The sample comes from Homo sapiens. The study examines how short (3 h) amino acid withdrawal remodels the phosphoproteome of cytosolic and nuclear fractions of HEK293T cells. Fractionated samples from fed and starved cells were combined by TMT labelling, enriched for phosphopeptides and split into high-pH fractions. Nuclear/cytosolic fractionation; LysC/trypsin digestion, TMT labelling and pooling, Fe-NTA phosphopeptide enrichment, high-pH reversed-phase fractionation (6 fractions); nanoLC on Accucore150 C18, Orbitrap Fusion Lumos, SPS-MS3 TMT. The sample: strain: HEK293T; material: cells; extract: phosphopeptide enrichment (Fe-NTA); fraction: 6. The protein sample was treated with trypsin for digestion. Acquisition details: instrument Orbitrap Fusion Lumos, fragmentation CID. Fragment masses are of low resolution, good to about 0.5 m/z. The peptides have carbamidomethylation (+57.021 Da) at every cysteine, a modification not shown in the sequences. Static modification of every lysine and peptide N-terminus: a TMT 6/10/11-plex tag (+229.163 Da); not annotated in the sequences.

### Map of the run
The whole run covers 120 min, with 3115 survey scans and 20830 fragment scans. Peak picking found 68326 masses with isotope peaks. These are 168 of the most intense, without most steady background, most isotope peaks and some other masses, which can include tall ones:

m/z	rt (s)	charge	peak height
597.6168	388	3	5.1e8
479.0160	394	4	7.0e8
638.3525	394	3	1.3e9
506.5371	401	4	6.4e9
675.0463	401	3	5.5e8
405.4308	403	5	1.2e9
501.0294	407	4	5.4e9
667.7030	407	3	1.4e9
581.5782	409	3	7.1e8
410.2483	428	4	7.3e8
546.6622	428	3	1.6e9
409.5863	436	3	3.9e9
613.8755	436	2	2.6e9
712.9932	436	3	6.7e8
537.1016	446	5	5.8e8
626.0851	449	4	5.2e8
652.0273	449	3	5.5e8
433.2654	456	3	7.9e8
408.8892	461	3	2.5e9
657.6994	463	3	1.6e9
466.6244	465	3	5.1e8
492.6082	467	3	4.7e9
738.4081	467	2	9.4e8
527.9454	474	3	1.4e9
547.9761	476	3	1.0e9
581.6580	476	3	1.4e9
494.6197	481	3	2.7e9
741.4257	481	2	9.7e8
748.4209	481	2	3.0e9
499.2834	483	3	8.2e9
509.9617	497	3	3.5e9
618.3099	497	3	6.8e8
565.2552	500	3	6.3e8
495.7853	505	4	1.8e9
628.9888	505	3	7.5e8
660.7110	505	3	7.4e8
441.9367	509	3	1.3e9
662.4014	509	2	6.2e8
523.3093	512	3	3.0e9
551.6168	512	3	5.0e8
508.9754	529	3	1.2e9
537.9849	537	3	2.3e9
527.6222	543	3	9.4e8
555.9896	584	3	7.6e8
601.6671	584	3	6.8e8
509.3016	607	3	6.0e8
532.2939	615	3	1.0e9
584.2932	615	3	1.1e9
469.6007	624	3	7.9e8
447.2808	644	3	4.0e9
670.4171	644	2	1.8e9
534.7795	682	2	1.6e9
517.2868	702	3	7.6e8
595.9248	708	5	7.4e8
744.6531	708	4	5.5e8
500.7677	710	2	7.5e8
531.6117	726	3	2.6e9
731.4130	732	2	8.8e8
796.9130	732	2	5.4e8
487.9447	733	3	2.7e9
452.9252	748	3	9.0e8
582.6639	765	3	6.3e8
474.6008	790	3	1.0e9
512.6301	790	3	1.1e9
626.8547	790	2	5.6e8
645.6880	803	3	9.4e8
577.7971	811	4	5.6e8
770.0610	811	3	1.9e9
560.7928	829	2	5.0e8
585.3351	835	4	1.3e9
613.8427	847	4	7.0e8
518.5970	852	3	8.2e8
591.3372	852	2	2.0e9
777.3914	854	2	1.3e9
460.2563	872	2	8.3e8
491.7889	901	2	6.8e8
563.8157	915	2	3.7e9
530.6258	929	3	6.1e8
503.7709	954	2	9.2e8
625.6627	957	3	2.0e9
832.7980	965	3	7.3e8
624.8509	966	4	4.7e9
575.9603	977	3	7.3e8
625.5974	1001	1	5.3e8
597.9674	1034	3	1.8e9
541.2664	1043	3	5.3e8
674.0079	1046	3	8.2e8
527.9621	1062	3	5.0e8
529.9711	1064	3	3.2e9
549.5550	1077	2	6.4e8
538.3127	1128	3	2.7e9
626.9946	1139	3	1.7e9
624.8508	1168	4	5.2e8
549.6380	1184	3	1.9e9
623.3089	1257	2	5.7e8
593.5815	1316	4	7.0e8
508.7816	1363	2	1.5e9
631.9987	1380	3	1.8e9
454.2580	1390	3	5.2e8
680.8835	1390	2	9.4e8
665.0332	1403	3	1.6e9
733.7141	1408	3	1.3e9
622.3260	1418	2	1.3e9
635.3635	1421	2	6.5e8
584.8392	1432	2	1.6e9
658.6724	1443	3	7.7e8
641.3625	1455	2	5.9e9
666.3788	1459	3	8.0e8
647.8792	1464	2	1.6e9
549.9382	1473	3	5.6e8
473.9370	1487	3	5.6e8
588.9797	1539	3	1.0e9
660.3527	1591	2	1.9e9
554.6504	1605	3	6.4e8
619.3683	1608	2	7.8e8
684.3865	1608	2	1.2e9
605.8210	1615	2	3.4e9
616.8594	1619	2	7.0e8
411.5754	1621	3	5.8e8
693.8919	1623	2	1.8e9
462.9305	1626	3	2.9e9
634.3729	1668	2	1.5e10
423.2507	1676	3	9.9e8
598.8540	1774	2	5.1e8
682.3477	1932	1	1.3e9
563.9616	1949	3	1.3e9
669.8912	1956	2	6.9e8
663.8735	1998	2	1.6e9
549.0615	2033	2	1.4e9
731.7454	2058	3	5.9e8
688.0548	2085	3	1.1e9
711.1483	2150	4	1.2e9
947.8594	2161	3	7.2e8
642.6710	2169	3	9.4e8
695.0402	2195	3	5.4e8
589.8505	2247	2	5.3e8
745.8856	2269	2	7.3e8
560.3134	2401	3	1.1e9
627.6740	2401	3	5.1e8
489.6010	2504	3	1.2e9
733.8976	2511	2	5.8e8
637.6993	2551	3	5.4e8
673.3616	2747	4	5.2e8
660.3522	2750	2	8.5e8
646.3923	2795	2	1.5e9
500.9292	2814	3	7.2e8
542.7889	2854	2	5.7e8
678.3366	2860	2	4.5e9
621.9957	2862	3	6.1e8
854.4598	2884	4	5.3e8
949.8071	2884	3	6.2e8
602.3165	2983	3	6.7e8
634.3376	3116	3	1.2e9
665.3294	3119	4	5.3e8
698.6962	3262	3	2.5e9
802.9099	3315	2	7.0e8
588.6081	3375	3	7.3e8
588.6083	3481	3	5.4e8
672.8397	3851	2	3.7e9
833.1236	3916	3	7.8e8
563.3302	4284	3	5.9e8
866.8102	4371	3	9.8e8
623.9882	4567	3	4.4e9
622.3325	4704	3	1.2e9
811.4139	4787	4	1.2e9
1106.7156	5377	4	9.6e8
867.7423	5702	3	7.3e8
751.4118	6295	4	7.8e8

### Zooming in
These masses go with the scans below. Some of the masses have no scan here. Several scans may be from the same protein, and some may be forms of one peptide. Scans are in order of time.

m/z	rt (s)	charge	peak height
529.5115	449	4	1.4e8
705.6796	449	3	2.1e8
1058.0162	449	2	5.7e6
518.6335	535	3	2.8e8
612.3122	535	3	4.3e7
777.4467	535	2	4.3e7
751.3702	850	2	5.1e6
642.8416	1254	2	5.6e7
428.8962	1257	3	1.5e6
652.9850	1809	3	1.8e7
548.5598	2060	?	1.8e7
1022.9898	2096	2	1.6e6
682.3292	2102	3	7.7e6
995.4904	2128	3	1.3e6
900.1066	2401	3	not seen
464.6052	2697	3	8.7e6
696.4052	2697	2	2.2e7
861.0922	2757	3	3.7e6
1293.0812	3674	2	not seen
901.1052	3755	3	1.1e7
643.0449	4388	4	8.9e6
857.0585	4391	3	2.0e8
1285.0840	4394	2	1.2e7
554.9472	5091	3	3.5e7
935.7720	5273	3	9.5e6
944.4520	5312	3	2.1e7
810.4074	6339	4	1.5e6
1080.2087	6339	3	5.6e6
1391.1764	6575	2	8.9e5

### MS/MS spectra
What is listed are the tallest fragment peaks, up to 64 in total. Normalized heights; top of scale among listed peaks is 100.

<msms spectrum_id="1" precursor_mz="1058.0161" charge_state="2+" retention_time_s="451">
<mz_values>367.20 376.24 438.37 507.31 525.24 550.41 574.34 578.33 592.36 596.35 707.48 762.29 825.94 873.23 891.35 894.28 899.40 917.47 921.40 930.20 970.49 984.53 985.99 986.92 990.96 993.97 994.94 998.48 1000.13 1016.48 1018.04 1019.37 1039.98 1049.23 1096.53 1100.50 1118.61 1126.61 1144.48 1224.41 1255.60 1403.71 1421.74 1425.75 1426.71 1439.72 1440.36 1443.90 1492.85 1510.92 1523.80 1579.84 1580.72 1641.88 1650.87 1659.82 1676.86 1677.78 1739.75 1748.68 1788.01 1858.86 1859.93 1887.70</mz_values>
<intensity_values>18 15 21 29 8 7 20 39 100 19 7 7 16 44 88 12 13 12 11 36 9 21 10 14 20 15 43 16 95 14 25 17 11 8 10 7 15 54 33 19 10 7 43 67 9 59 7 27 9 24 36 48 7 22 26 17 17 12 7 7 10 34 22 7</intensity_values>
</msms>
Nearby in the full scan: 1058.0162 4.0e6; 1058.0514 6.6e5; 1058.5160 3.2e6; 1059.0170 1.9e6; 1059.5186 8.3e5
Top candidate: HASAPS(+79.97)HVQPSDSEK 95%
Fragment ions: 592.36 y3 | 891.35 y6 | 1425.75 b12-H3PO4 | 1126.61 b9-H3PO4 | 1579.84 y13-H3PO4 | 1421.74 y11-H3PO4 | 578.33 b4-H2O | 1523.80 b12 | 507.31 b3-H2O | 1650.87 y14-H3PO4 | 1641.88 b14-H3PO4 | 438.37 b2 | 574.34 y3-H2O | 1224.41 b9 | 596.35 b4 | 367.20 b1 | 1019.37 y7 | 1659.82 y13-H2O | 998.48 b8-H3PO4 | 825.94 y14-H3PO4++ | 1118.61 y8 | 376.24 y1 | 899.40 b7-H3PO4 | 1096.53 b8 | 1255.60 y9 | 1426.71 b12-H3PO4 13C | 1492.85 y12-H3PO4 | 525.24 b3 | 1049.23 prec-H2O++ | 1580.72 y13-H3PO4 13C | 707.48 y4 | 1100.50 y8-H2O | 762.29 b6-H3PO4 | 1739.75 b14 | 1748.68 y14

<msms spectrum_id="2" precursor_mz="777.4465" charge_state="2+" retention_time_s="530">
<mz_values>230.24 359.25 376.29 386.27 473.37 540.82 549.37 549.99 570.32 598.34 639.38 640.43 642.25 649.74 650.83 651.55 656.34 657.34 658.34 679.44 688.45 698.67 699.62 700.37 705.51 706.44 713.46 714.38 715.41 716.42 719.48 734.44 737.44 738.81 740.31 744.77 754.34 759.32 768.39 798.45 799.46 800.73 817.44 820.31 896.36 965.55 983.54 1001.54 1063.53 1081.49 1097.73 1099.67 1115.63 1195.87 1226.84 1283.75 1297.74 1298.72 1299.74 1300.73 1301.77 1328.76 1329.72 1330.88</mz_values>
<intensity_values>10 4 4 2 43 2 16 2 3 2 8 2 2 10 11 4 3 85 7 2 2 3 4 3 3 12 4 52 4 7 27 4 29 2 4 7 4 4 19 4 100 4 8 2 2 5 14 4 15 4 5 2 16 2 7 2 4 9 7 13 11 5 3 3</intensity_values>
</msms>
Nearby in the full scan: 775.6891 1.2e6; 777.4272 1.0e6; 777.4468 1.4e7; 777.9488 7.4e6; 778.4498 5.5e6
Top candidate: EKTPS(+79.97)PK 98%
Fragment ions: 799.46 b3-H2O | 473.37 y2 | 737.44 y4 | 719.48 y4-H2O | 768.39 prec-H2O++ | 549.37 y6-H3PO4++ | 1063.53 b5-H2O | 983.54 b5-H3PO4 | 639.38 y4-H3PO4 | 817.44 b3 | 716.42 b2 | 1097.73 y6-H3PO4 | 376.29 y1 | 740.31 y5-H3PO4 | 1081.49 b5 | 699.62 b2-NH3 | 820.31 y5-H2O | 540.82 b6-H3PO4++ | 598.34 y6++ | 688.45 a2

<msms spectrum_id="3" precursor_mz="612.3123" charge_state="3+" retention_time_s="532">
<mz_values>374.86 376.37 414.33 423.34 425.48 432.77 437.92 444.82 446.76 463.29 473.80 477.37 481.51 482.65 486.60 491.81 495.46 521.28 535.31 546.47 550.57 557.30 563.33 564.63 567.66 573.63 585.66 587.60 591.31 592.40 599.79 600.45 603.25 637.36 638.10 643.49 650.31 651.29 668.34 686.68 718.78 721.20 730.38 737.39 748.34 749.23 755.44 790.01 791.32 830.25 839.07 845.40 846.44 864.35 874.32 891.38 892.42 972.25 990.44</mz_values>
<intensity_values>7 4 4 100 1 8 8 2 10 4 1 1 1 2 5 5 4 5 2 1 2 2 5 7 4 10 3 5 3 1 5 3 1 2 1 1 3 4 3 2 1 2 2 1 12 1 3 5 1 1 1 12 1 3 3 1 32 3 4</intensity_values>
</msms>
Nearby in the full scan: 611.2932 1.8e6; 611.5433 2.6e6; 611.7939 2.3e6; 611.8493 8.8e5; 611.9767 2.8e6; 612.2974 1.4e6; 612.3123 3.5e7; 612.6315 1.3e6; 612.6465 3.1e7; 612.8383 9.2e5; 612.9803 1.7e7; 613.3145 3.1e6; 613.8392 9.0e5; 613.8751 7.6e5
Top candidate: AHT(+79.97)FSHPPSSTK 70%; alternatively AHTFS(+79.97)HPPSSTK 25%
The site of the modification is ambiguous.
Fragment ions under the best match: 423.34 y6++ | 892.42 b6-H3PO4 | 748.34 y5 | 845.40 y6 | 446.76 b6-H3PO4++ | 437.92 b2 | 521.28 b3-H3PO4 | 491.81 y7++ | 651.29 y4 | 990.44 b6 | 376.37 y1 | 668.34 b4-H3PO4 | 755.44 b5-H3PO4 | 650.31 y10-H3PO4++ | 749.23 y5 13C | 846.44 y6 13C

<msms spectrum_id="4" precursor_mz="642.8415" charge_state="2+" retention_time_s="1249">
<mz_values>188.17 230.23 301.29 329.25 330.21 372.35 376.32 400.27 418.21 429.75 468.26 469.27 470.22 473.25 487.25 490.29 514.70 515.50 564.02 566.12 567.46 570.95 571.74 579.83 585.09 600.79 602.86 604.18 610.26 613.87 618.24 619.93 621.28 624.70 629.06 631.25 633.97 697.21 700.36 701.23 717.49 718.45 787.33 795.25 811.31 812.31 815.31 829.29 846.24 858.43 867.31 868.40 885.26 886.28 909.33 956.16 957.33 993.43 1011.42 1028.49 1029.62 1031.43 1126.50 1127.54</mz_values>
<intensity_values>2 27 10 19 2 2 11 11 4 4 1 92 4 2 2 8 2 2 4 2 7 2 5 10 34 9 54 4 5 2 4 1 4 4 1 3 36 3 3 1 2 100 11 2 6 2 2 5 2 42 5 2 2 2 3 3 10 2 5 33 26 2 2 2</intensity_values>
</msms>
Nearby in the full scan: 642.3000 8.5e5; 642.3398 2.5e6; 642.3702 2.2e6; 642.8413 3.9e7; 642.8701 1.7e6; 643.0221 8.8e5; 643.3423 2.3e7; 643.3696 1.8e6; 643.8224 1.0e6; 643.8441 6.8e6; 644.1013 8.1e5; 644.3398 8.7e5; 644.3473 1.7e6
Top candidate: VAS(+79.97)PMNK 99%
Fragment ions: 718.45 y4 | 469.27 b3-H3PO4 | 858.43 y6-H3PO4 | 633.97 prec-H2O++ | 329.25 b1 | 400.27 b2 | 376.32 y1 | 787.33 y5-H3PO4 | 301.29 a1 | 490.29 y2 | 811.31 b6-H3PO4 | 429.75 y6-H3PO4++ | 621.28 y3 | 470.22 b3-H3PO4 13C | 909.33 b6 | 812.31 b6-H3PO4 13C | 795.25 b5 | 473.25 y2-NH3

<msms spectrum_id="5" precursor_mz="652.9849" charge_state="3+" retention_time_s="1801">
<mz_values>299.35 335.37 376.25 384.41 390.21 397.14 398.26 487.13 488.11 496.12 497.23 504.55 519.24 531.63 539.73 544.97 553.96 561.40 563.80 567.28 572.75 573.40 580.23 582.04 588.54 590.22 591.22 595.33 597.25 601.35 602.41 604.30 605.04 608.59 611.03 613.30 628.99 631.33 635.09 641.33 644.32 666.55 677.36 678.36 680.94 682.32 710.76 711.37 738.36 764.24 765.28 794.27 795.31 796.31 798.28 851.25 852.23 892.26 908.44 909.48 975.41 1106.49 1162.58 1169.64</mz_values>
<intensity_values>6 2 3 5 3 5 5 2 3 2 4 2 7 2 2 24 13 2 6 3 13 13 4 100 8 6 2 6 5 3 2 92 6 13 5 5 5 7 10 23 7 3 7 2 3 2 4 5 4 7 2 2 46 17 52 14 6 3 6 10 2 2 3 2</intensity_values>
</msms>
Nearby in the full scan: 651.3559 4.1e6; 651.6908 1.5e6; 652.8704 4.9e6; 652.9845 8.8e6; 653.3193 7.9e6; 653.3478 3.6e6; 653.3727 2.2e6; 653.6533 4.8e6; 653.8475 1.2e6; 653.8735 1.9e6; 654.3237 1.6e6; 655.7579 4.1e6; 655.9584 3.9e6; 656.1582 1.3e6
Top candidate: S(+79.97)STPLPTISSSAENTR 60%; alternatively SST(+79.97)PLPTISSSAENTR 25%; alternatively SS(+79.97)TPLPTISSSAENTR 15%
The site of the modification is ambiguous.
Fragment ions under the best match: 582.04 y11++ | 795.31 b5 | 544.97 b8-H2O++ | 796.31 b5 13C | 851.25 y8 | 572.75 y11-H2O++ | 553.96 b8++ | 635.09 b11-H3PO4++ | 588.54 b9-H2O++ | 764.24 y7 | 519.24 y4 | 677.36 y6 | 590.22 y5 | 852.23 y8 13C | 397.14 b1 | 1162.58 y11 | 390.21 y3 | 567.28 b3-H2O | 975.41 b7-H2O | 487.13 b3-H3PO4 | 591.22 y5 13C | 678.36 y6 13C | 765.28 y7 13C | 1106.49 b8 | 682.32 b4

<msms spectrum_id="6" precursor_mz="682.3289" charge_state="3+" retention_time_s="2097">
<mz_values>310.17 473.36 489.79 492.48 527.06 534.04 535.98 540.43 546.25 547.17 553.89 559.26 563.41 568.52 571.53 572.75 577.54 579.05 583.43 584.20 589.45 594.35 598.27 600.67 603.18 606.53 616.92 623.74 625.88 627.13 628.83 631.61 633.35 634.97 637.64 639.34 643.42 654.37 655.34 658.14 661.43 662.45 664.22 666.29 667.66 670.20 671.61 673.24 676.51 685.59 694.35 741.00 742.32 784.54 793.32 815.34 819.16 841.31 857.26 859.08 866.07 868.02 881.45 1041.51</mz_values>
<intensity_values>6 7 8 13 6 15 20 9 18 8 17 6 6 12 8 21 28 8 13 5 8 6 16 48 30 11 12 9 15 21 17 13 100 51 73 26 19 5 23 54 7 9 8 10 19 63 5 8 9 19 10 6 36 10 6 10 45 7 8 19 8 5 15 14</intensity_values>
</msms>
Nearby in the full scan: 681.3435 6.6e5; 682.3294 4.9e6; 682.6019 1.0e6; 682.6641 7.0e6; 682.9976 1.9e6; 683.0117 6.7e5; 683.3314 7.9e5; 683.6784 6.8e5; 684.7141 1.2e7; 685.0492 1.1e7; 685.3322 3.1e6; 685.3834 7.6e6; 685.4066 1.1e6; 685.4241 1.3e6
Top candidate: AGNWPGS(+79.97)PQVSGPSPAAR 90%
Fragment ions: 658.14 b4 | 742.32 y8 | 603.18 b10-H3PO4++ or b9++ | 655.34 y7 | 643.42 b10-H2O++ | 553.89 b9-H3PO4++ | 598.27 y6 | 534.04 y11++ | 881.45 b7-H3PO4 | 568.52 y12-H3PO4++ | 694.35 y14++ | 676.51 prec-H2O+++ | 841.31 y9

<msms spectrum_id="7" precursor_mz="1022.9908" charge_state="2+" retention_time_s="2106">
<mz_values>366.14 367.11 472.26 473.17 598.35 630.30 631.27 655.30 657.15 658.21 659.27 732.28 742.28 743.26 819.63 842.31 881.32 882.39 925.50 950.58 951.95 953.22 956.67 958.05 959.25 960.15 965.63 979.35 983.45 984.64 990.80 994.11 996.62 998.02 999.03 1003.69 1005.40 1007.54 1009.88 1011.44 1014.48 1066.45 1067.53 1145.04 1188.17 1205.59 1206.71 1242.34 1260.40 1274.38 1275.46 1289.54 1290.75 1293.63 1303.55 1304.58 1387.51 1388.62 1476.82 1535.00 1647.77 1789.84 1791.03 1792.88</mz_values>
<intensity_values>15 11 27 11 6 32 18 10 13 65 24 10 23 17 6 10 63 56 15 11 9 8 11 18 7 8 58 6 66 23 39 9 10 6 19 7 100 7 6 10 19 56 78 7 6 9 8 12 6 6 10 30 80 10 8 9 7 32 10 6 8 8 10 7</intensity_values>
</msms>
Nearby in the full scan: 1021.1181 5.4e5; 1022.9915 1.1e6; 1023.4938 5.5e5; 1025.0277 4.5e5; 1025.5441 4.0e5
The same neutral mass as scan 6, at another charge and at about the same time. The peaks in common include that scan's b4, y6, y7 and y8.
Top candidate: AGNWPGS(+79.97)PQVSGPSPAAR 90%
Fragment ions: 658.21 b4 | 881.32 b7-H3PO4 | 1066.45 y11 | 630.30 a4 | 1289.54 y14-H3PO4 | 472.26 b3 | 659.27 b4 13C | 742.28 y8 | 473.17 b3 13C | 655.30 y7 | 1205.59 b10-H3PO4 | 1303.55 b10 | 1206.71 b10-H3PO4 13C | 1387.51 y14 | 979.35 b7 | 598.35 y6

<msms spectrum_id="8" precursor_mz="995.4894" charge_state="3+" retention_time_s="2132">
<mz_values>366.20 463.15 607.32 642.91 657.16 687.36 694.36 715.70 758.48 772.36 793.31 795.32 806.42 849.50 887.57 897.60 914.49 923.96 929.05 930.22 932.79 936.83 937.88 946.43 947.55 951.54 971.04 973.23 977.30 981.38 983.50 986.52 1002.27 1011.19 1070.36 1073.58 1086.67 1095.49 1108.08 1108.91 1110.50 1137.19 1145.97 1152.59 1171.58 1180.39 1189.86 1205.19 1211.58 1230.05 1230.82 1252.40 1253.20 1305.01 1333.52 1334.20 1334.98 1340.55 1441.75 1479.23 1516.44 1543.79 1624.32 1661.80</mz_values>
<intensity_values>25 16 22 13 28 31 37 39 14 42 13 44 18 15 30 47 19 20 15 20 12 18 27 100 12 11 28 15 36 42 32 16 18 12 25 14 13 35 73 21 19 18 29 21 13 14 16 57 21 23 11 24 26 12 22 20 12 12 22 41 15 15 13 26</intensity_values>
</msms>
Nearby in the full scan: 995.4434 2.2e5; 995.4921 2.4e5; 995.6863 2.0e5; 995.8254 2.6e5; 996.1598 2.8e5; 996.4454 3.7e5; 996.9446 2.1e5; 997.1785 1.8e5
Top candidate: VEHNQSYSQAGITETEWTSGSSK 99%
Fragment ions: 795.32 y6 | 981.38 y7 | 772.36 b12++ | 715.70 b11++ | 694.36 y5 | 1095.49 b17++ | 687.36 b10++ | 887.57 b14++ | 1145.97 b18++ | 937.88 b15++ | 1070.36 b7-NH3 | 607.32 y4 | 1441.75 y11 | 1211.58 y9 | 1110.50 y8 | 806.42 y13++ | 1137.19 b18-H2O++ | 1002.27 b16++ | 1189.86 b19++ | 463.15 y2 | 1543.79 b12 | 929.05 b15-H2O++ | 1086.67 b17-H2O++ | 1305.01 b22++ | 1340.55 y10

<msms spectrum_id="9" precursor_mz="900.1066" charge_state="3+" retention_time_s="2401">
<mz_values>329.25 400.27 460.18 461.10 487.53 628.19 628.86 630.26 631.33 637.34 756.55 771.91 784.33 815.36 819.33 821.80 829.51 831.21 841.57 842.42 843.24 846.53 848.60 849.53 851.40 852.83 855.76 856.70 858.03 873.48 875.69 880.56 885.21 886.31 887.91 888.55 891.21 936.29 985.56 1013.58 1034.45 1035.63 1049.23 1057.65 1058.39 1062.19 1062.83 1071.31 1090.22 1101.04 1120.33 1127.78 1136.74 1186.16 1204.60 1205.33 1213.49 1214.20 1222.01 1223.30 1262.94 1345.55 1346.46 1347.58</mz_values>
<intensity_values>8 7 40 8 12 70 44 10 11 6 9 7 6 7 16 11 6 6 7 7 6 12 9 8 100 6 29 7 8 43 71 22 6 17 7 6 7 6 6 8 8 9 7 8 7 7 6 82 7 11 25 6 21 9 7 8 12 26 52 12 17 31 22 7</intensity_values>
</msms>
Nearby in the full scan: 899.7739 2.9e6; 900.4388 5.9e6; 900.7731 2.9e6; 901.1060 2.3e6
Top candidate: VASPMNKS(+79.97)PSAMQQQDGLDR 95%
Fragment ions: 1071.31 b16-H3PO4++ | 628.19 b8-H3PO4++ | 460.18 y4 | 1345.55 y12 | 1120.33 b16++ | 1346.46 y12 13C | 1136.74 y19-H3PO4++ | 1262.94 b19++ | 886.31 y14-H3PO4++ | 1213.49 b19-H3PO4++ | 821.80 b12-H3PO4++ | 1101.04 y18-H3PO4++ | 461.10 y4 13C | 1013.58 b15-H3PO4++ | 329.25 b1 | 1205.33 b18++ | 1057.65 y17-H3PO4++ | 400.27 b2 | 829.51 b6 | 831.21 y7

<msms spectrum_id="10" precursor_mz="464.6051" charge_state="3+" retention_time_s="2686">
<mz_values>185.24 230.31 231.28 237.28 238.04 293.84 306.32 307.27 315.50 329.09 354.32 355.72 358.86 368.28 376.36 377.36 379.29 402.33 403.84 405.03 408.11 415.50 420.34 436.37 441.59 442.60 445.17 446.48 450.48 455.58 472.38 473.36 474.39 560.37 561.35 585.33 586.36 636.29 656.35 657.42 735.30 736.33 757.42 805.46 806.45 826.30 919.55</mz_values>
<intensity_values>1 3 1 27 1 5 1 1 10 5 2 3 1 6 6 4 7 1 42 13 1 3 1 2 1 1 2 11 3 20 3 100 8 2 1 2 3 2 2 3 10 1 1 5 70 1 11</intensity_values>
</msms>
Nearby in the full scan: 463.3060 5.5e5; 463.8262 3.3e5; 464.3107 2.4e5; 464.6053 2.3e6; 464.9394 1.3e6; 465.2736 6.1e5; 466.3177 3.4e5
Top candidate: AS(+79.97)PAVALPK 98%
Fragment ions: 473.36 y2 | 806.45 b6 | 403.84 b6++ | 237.28 y2++ | 919.55 b7 | 735.30 b5 | 474.39 y2 13C | 376.36 y1 | 368.28 b5++ | 293.84 y3++ | 586.36 y3 | 657.42 y4 | 636.29 b4 | 736.33 b5 13C

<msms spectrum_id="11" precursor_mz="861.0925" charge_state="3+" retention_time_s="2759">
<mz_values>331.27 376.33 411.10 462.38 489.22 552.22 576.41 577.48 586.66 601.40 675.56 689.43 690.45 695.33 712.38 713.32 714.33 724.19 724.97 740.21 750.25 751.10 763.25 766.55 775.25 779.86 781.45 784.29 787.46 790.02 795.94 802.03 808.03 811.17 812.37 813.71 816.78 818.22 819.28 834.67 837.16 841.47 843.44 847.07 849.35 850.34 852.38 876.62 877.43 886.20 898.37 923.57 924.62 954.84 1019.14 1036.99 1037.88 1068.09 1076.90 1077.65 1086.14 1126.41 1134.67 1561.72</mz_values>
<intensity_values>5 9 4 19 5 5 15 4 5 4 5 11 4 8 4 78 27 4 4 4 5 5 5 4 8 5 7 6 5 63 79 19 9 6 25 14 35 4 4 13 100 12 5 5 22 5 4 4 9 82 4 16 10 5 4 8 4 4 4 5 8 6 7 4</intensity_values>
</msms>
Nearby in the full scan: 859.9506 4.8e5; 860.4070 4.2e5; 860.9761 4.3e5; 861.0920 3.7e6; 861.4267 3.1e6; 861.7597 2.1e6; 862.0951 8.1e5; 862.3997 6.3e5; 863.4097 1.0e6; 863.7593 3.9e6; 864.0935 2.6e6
Top candidate: TPTTT(+79.97)PPETQQS(+79.97)PHLSLK 30%; alternatively TPT(+79.97)TTPPETQQS(+79.97)PHLSLK 25%; alternatively TPTT(+79.97)TPPETQQS(+79.97)PHLSLK 20%; alternatively T(+79.97)PTTTPPETQQS(+79.97)PHLSLK 15%
The site of the modification is ambiguous.
Fragment ions under the best match: 837.16 y13-H3PO4++ or y12++ | 886.20 y13++ | 713.32 b5-H3PO4 | 714.33 b5-H3PO4 13C | 462.38 y6++ | 923.57 y6 | 576.41 y3 | 689.43 y4 | 924.62 y6 13C | 376.33 y1 | 877.43 y13-NH3++ or y13-H2O++ | 1134.67 b8 | 675.56 y10-H3PO4++ | 954.84 b15-H3PO4++ | 489.22 y2 | 331.27 b1 | 577.48 y3 13C | 690.45 y4 13C | 740.21 y11-H3PO4++

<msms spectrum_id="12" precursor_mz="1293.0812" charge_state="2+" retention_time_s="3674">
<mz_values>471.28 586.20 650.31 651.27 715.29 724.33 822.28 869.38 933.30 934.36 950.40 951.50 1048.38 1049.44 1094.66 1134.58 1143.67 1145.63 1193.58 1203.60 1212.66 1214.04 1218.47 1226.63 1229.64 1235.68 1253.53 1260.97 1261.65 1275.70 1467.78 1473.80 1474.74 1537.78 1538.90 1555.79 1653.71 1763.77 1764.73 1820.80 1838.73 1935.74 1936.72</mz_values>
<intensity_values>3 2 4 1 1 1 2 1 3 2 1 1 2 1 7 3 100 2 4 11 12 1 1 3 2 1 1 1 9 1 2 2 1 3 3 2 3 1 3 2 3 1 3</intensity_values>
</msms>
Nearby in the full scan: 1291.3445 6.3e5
Top candidate: SAM(+15.99)DSPVPASMFAPEPSS(+79.97)PGAAR 70%; alternatively SAM(+15.99)DSPVPASMFAPEPS(+79.97)SPGAAR 15%
The site of the modification is ambiguous.
Fragment ions under the best match: 650.31 b4 | 1537.78 b13 | 471.28 y5 | 1653.71 y17-H3PO4 | 1048.38 y10 | 1049.44 y10 13C | 950.40 y10-H3PO4 | 724.33 y8-H3PO4 | 651.27 b4 13C

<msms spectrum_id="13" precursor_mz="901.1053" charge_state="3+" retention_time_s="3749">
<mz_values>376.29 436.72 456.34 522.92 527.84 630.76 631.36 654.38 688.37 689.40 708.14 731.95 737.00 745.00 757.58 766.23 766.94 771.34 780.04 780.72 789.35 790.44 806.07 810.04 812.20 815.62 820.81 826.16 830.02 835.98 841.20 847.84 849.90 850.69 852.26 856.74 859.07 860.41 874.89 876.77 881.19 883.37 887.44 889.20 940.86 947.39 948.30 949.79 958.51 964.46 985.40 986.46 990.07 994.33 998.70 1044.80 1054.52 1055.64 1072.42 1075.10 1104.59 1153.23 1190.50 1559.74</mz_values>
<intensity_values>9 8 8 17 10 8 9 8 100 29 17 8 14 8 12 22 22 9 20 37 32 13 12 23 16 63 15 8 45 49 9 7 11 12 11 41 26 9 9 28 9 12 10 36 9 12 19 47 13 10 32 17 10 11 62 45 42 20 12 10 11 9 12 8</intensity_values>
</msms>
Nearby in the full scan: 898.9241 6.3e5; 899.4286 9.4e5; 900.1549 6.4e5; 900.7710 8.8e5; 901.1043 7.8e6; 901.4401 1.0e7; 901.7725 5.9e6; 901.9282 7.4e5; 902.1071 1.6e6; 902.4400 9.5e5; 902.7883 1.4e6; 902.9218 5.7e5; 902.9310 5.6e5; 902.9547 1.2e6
Top candidate: S(+79.97)PHQLLSPSSFS(+79.97)PSATPSQK 45%; alternatively S(+79.97)PHQLLSPSS(+79.97)FSPSATPSQK 25%; alternatively S(+79.97)PHQLLS(+79.97)PSSFSPSATPSQK 20%; alternatively S(+79.97)PHQLLSPS(+79.97)SFSPSATPSQK 5%
The site of the modification is ambiguous.
Fragment ions under the best match: 688.37 y4 | 815.62 y13++ | 1044.80 y8 | 1054.52 b7-H2O | 780.72 b12-H3PO4++ | 985.40 b6 | 789.35 y5 | 689.40 y4 13C | 859.07 y14++ | 810.04 y14-H3PO4++ | 766.94 y12++ | 1055.64 b7-H2O 13C | 986.46 b6 13C | 522.92 y8++ | 737.00 b11-H2O++ or y18+++ | 958.51 b16-H3PO4++ | 790.44 y5 13C | 947.39 y7 | 1072.42 b7 | 1104.59 y18++ | 849.90 y14-H2O++ | 887.44 b6-H3PO4 | 860.41 y6 | 771.34 y5-H2O | 1153.23 y19++ | 631.36 b3 | 376.29 y1 | 630.76 y10-H3PO4++ | 1559.74 b12-H3PO4 | 436.72 b5++

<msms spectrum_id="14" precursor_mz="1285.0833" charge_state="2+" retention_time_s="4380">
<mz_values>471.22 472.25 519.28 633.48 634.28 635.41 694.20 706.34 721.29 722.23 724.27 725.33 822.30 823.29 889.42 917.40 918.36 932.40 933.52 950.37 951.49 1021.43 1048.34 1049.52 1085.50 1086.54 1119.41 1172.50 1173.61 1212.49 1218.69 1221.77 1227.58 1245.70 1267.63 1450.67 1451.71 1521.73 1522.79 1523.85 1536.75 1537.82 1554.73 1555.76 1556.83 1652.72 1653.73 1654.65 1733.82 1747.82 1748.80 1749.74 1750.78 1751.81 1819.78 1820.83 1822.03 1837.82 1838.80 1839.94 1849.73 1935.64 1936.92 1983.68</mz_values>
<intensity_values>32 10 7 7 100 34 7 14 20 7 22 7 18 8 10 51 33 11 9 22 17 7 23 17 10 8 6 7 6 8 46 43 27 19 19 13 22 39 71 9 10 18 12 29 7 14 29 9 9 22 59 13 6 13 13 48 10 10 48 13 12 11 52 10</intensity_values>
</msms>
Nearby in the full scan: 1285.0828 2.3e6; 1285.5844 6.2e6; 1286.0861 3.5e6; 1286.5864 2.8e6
Top candidate: SAMDSPVPASMFAPEPSS(+79.97)PGAAR 85%; alternatively SAMDSPVPASMFAPEPS(+79.97)SPGAAR 15%
The site of the modification is ambiguous.
Fragment ions under the best match: 634.28 b4 | 917.40 b7 | 1521.73 b13 | 635.41 b4 13C | 918.36 b7 13C | 471.22 y5 | 1653.73 y17-H3PO4 | 1555.76 y15 | 1048.34 y10 | 1747.82 b15 | 950.37 y10-H3PO4 | 724.27 y8-H3PO4 | 721.29 b5 | 822.30 y8 | 1049.52 y10 13C | 1652.72 y16 | 1450.67 b12 | 1751.81 y17 | 1554.73 y16-H3PO4 | 472.25 y5 13C | 1837.82 y19-H3PO4 | 889.42 a7 | 1085.50 b9 | 1654.65 y17-H3PO4 13C | 1733.82 y17-H2O | 1086.54 b9 13C | 823.29 y8 13C | 1556.83 y15 13C | 1021.43 y11-H3PO4 | 694.20 y14-H3PO4++ | 722.23 b5 13C | 519.28 b3 | 1172.50 b10 | 1119.41 y11

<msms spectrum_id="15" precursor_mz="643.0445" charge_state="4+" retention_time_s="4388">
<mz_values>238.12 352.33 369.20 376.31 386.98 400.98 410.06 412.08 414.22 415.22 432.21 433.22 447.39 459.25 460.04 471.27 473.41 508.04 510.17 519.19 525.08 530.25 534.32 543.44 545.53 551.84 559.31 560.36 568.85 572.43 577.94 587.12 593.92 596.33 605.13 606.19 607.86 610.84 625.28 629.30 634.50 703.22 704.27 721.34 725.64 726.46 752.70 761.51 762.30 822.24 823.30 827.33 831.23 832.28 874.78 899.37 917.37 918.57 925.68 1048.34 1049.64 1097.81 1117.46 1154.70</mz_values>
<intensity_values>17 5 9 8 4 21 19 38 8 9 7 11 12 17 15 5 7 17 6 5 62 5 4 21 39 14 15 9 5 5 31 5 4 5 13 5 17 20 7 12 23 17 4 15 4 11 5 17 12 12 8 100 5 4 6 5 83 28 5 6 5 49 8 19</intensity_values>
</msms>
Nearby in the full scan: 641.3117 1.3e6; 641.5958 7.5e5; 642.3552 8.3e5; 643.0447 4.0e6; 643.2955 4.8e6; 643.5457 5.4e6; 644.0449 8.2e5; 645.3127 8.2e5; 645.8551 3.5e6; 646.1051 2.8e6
The same neutral mass as scan 14, at another charge and at about the same time. The peaks in common include that scan's b3, b5, b7, y5, y8 and y10.
Top candidate: SAMDSPVPASMFAPEPSS(+79.97)PGAAR 80%; alternatively SAMDSPVPASMFAPEPS(+79.97)SPGAAR 10%
The site of the modification is ambiguous.
Fragment ions under the best match: 827.33 y16++ or y17-H3PO4++ | 917.37 b7 | 525.08 y10++ | 412.08 y8++ | 543.44 b9++ | 459.25 b7++ | 761.51 b13++ | 703.22 b5-H2O | 721.34 b5 | 822.24 y8 | 823.30 y8 13C | 1048.34 y10 | 899.37 b7-H2O | 1049.64 b19-H3PO4++ | 519.19 b3 | 471.27 y5 | 704.27 b5-H2O 13C

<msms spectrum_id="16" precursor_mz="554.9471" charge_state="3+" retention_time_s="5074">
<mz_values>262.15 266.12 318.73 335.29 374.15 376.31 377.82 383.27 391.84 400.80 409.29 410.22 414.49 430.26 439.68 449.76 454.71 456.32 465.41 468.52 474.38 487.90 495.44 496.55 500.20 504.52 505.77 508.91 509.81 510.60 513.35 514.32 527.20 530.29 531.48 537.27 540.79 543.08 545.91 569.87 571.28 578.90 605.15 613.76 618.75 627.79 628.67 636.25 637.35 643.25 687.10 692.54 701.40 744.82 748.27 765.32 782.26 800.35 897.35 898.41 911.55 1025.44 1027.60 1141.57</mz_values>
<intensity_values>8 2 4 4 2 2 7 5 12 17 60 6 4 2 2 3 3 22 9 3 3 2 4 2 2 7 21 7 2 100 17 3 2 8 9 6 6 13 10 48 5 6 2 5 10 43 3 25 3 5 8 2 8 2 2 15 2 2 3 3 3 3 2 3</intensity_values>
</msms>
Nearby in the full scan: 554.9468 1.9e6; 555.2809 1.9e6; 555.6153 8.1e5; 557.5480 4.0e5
Top candidate: SLTSS(+79.97)LENIFSR 70%; alternatively SLTS(+79.97)SLENIFSR 25%
The site of the modification is ambiguous.
Fragment ions under the best match: 409.29 y3 | 627.79 b9++ | 636.25 y5 | 513.35 b3-H2O | 400.80 b6-H3PO4++ | 765.32 y6 | 618.75 b9-H2O++ | 531.48 b3 | 465.41 b7-H3PO4++ | 262.15 y2 | 701.40 b10++ | 578.90 b9-H3PO4++ | 410.22 y3 13C | 571.28 b8++ | 383.27 y6++ | 637.35 y5 13C | 514.32 b3-H2O 13C | 449.76 b6++ | 474.38 y8-H3PO4++ | 1141.57 b8 | 1027.60 b7 | 430.26 b2

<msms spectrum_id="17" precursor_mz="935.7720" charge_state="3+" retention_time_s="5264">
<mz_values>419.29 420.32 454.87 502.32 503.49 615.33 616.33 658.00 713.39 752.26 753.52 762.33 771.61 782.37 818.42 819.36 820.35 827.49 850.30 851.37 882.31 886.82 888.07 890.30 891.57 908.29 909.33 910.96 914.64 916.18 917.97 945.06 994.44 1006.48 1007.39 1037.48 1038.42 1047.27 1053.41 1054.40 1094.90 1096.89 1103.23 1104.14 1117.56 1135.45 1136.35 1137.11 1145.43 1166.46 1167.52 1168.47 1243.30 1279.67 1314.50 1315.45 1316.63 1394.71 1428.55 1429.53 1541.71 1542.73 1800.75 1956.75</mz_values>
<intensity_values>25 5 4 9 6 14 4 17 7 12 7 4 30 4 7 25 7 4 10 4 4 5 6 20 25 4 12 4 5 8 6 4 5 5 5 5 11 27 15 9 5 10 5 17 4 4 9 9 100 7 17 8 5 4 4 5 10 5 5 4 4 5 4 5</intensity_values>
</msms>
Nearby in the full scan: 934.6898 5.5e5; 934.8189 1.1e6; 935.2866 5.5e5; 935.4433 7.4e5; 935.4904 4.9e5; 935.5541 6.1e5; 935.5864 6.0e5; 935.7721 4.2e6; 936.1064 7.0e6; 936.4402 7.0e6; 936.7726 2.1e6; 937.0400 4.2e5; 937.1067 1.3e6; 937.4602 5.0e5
Top candidate: SVSSNDAYNFNLEEGVHLT(+79.97)PFR 99%
Fragment ions: 1145.43 b19-H3PO4++ | 771.61 b12++ | 1047.27 b17++ | 419.29 y3 | 891.57 b14-H2O++ | 819.36 b6 | 890.30 b7 | 658.00 b10++ | 1167.52 b9 | 1053.41 b8 | 615.33 y5-H3PO4 | 909.33 y15-H3PO4++ | 752.26 y6-H3PO4 | 1038.42 b17-NH3++ or b17-H2O++ | 850.30 y6 | 502.32 y4-H3PO4 | 1054.40 b8 13C | 1168.47 b9 13C | 1166.46 y10-H3PO4 | 820.35 b6 13C | 713.39 y5 | 1037.48 y9-H3PO4 | 1006.48 y8 | 420.32 y3 13C | 1428.55 b11 | 994.44 y16++ | 616.33 y5-H3PO4 13C | 945.06 y16-H3PO4++ | 454.87 y8-H3PO4++ | 1117.56 y9-H2O | 1135.45 y9 | 1541.71 b12 | 1314.50 b10 | 1279.67 y11-H3PO4 | 1429.53 b11 13C

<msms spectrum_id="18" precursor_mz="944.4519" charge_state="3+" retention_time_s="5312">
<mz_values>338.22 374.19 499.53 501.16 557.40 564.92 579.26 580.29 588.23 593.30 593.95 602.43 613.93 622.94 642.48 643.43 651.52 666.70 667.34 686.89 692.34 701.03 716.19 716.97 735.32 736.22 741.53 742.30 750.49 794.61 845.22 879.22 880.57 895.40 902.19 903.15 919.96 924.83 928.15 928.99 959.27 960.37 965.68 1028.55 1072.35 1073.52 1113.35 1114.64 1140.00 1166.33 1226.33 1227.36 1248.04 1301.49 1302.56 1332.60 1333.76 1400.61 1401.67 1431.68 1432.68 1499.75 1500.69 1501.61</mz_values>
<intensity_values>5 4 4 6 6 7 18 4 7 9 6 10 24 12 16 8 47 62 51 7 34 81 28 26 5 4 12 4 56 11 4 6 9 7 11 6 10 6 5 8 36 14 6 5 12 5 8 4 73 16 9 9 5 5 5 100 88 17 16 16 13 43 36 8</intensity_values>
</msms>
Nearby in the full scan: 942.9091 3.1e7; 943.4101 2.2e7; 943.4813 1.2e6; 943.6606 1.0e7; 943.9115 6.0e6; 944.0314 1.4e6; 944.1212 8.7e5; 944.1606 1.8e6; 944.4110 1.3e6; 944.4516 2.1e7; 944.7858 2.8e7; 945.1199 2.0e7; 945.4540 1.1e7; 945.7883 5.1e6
Top candidate: YSVS(+79.97)SPNSLGVVPYLGGEQSYYR 50%; alternatively YSVSS(+79.97)PNSLGVVPYLGGEQSYYR 30%; alternatively YSVSSPNS(+79.97)LGVVPYLGGEQSYYR 10%; alternatively YS(+79.97)VSSPNSLGVVPYLGGEQSYYR 5%
The site of the modification is ambiguous.
Fragment ions under the best match: 1332.60 y11 | 1333.76 y11 13C | 701.03 b11++ | 666.70 y11++ | 750.49 b12++ | 651.52 b10++ or b11-H3PO4++ | 1499.75 b12 | 959.27 y8 | 1500.69 b12 13C | 716.19 y5 | 579.26 b3 | 1400.61 b11 | 1401.67 b11 13C | 1166.33 b20++ | 1431.68 y12 | 960.37 y8 13C | 1432.68 y12 13C | 622.94 b9++ | 1072.35 y9 | 741.53 b12-H2O++ | 794.61 y14++ | 902.19 y7 | 602.43 b10-H3PO4++ | 880.57 b14++ | 1113.35 b8-H2O or b19-H2O++ | 588.23 y4 | 965.68 b16++ | 501.16 y3 | 903.15 y7 13C | 735.32 b5-H3PO4 | 928.15 b15-H2O++ | 1301.49 b10 | 338.22 y2 | 580.29 b3 13C | 845.22 y6

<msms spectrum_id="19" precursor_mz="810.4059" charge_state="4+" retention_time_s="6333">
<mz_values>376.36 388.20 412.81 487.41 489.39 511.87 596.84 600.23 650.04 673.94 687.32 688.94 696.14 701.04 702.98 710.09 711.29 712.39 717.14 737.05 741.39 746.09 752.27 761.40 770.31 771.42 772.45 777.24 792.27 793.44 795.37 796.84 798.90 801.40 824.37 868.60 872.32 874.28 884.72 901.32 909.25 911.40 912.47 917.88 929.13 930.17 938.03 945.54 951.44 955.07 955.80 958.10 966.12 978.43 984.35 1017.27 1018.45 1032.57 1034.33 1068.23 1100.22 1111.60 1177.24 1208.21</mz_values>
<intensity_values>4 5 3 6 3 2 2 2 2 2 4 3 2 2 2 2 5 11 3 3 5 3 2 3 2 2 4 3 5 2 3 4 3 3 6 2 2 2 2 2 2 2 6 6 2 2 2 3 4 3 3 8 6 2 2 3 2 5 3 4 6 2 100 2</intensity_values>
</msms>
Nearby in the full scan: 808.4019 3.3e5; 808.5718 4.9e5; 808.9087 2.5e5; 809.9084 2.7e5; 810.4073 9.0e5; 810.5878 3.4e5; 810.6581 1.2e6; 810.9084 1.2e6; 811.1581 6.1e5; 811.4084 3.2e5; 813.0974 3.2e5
Top candidate: IDGPVISEST(+79.97)PIAETIMASSNESLVVNR 45%; alternatively IDGPVISES(+79.97)TPIAETIMASSNESLVVNR 25%; alternatively IDGPVIS(+79.97)ESTPIAETIMASSNESLVVNR 15%; alternatively IDGPVISESTPIAET(+79.97)IMASSNESLVVNR 5%
The site of the modification is ambiguous.
Fragment ions under the best match: 712.39 b18+++ | 958.10 b16-H2O++ | 912.47 y8-H2O | 824.37 b6 | 966.12 y18++ | 711.29 b5 | 388.20 y3 | 687.32 y6 | 911.40 b7 | 600.23 y5

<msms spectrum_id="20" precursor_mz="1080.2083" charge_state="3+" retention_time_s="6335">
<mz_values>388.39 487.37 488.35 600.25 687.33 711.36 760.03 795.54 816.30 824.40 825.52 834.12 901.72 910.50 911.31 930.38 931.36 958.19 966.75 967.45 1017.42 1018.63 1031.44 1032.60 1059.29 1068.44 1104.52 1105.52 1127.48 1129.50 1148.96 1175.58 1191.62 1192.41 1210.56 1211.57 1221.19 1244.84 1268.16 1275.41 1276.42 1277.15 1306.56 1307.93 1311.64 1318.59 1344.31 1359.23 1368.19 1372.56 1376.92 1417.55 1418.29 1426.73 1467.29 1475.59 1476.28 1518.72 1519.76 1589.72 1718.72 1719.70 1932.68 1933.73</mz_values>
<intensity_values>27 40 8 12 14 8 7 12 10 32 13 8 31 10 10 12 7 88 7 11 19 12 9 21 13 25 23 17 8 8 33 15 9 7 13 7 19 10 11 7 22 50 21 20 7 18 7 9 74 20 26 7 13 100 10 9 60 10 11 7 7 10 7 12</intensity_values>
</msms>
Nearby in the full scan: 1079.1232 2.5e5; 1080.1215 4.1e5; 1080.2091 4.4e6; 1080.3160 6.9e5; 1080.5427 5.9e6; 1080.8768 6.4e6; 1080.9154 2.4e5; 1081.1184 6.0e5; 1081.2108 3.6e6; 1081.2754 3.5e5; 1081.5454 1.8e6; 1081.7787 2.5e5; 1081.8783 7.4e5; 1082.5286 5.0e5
Top candidate: IDGPVISEST(+79.97)PIAETIMASSNESLVVNR 80%; alternatively IDGPVISES(+79.97)TPIAETIMASSNESLVVNR 10%; alternatively IDGPVIS(+79.97)ESTPIAETIMASSNESLVVNR 5%
The site of the modification is ambiguous.
Fragment ions under the best match: 958.19 b16-H2O++ | 487.37 y4 | 824.40 b6 | 901.72 b15-H2O++ | 1376.92 b24++ or b25-H3PO4++ | 1068.44 b18++ | 1104.52 y10 | 1276.42 b22++ | 1032.60 b17++ | 1306.56 y12 | 1017.42 y9 | 1105.52 y10 13C | 1175.58 y11 | 687.33 y6 | 1210.56 b10-H3PO4 | 930.38 y8 | 600.25 y5 | 795.54 b13++ | 1519.76 b12 13C | 967.45 b16++ | 910.50 b15++ | 816.30 y7 | 1518.72 b12 | 1475.59 b26++ | 711.36 b5 | 488.35 y4 13C | 1127.48 b9 | 931.36 y8 13C | 1718.72 b14 | 1589.72 b13 | 1211.57 b10-H3PO4 13C | 760.03 b12++

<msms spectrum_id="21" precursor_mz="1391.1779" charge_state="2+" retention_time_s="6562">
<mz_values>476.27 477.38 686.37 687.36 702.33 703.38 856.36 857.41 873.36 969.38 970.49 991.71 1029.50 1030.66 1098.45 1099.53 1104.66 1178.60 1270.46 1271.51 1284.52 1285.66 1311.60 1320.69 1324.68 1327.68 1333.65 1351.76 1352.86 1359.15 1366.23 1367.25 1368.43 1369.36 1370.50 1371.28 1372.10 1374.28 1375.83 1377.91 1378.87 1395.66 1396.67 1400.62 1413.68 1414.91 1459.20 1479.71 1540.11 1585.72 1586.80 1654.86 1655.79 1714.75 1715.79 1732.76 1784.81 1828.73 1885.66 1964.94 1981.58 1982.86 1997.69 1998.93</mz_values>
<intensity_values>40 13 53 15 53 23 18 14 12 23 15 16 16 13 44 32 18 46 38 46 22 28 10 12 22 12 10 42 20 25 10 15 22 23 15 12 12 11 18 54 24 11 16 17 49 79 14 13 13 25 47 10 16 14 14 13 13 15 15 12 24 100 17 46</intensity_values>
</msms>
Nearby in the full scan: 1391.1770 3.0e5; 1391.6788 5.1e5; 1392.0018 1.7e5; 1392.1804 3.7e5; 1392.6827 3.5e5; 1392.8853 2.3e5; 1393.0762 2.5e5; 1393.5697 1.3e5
Top candidate: VFPEPTES(+79.97)GDEGEELGLPLLSTR 75%; alternatively VFPEPT(+79.97)ESGDEGEELGLPLLSTR 25%
The site of the modification is ambiguous.
Fragment ions under the best match: 1982.86 y18 | 686.37 y6 | 702.33 b4 | 1413.68 y13 | 1098.45 y10 or b8-H3PO4 | 476.27 y4 or b2 | 1270.46 b10-H3PO4 | 1585.72 y15 or b13-H3PO4 | 969.38 y9 | 1369.36 b10 13C | 703.38 b4 13C | 1284.52 y12 | 1368.43 b10 | 856.36 y8 | 1997.69 b17-H3PO4 | 1029.50 b7 | 1396.67 y13-NH3 | 991.71 y19-H3PO4++ or y18++ | 970.49 y9 13C | 687.36 y6 13C | 1715.79 b14-H3PO4 13C | 1714.75 b14-H3PO4 | 1030.66 b7 13C | 1964.94 b16-H2O or y18-H2O | 1395.66 y13-H2O | 1654.86 y16-H3PO4

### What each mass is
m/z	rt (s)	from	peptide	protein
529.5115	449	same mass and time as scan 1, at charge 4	HASAPS(+79.97)HVQPSDSEK	TBC1D4
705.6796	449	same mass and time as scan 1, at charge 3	HASAPS(+79.97)HVQPSDSEK	TBC1D4
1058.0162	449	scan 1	HASAPS(+79.97)HVQPSDSEK	TBC1D4
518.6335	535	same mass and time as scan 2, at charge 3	EKTPS(+79.97)PK	NUCKS1
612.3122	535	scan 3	AHT(+79.97)FSHPPSSTK (site uncertain)	TBC1D4
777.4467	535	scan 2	EKTPS(+79.97)PK	NUCKS1
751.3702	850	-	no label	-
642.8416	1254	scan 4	VAS(+79.97)PMNK	TBC1D4
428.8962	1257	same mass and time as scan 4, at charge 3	VAS(+79.97)PMNK	TBC1D4
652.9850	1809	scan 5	S(+79.97)STPLPTISSSAENTR (site uncertain)	TMPO
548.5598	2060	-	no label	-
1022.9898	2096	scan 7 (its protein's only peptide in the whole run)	AGNWPGS(+79.97)PQVSGPSPAAR	MED14 (rests on one peptide)
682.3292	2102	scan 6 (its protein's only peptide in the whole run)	AGNWPGS(+79.97)PQVSGPSPAAR	MED14 (rests on one peptide)
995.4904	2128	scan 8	VEHNQSYSQAGITETEWTSGSSK	TMPO
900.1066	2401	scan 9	VASPMNKS(+79.97)PSAMQQQDGLDR	TBC1D4
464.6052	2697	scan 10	AS(+79.97)PAVALPK	SGO1
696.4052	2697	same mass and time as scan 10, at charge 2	AS(+79.97)PAVALPK	SGO1
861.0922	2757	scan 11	TPTTT(+79.97)PPETQQS(+79.97)PHLSLK (site uncertain)	SGO1
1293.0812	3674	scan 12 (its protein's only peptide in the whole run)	SAM(+15.99)DSPVPASMFAPEPSS(+79.97)PGAAR (site uncertain)	GTPBP1 (rests on one peptide)
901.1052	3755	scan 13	S(+79.97)PHQLLSPSSFS(+79.97)PSATPSQK (site uncertain)	POLA2
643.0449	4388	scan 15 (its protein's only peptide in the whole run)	SAMDSPVPASMFAPEPSS(+79.97)PGAAR (site uncertain)	GTPBP1 (rests on one peptide)
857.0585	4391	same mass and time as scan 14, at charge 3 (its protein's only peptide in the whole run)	SAMDSPVPASMFAPEPSS(+79.97)PGAAR (site uncertain)	GTPBP1 (rests on one peptide)
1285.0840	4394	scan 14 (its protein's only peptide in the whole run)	SAMDSPVPASMFAPEPSS(+79.97)PGAAR (site uncertain)	GTPBP1 (rests on one peptide)
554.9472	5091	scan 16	SLTSS(+79.97)LENIFSR (site uncertain)	TBC1D4
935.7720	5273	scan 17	SVSSNDAYNFNLEEGVHLT(+79.97)PFR	SGO1
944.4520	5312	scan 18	YSVS(+79.97)SPNSLGVVPYLGGEQSYYR (site uncertain)	FOXC1
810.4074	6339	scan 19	IDGPVISEST(+79.97)PIAETIMASSNESLVVNR (site uncertain)	TMPO
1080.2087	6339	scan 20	IDGPVISEST(+79.97)PIAETIMASSNESLVVNR (site uncertain)	TMPO
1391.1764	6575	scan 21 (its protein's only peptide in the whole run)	VFPEPTES(+79.97)GDEGEELGLPLLSTR (site uncertain)	WRAP53 (rests on one peptide)

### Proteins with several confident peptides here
- Scans 1, 3, 4, 9 and 16: 5 peptides of TBC1 domain family member 4 (TBC1D4, O60343). These scans cover residues 339-353, 566-577, 640-651 and 780-799 of its 1298 residues.
- Scans 5, 8, 19 and 20: 3 peptides of Lamina-associated polypeptide 2, isoforms beta/gamma (TMPO, P42167). These scans cover residues 158-173, 217-239 and 270-297 of its 454 residues.
- Scans 10, 11 and 17: 3 peptides of Shugoshin 1 (SGO1, Q5FBB7). These scans cover residues 328-349, 425-442 and 467-475 of its 561 residues.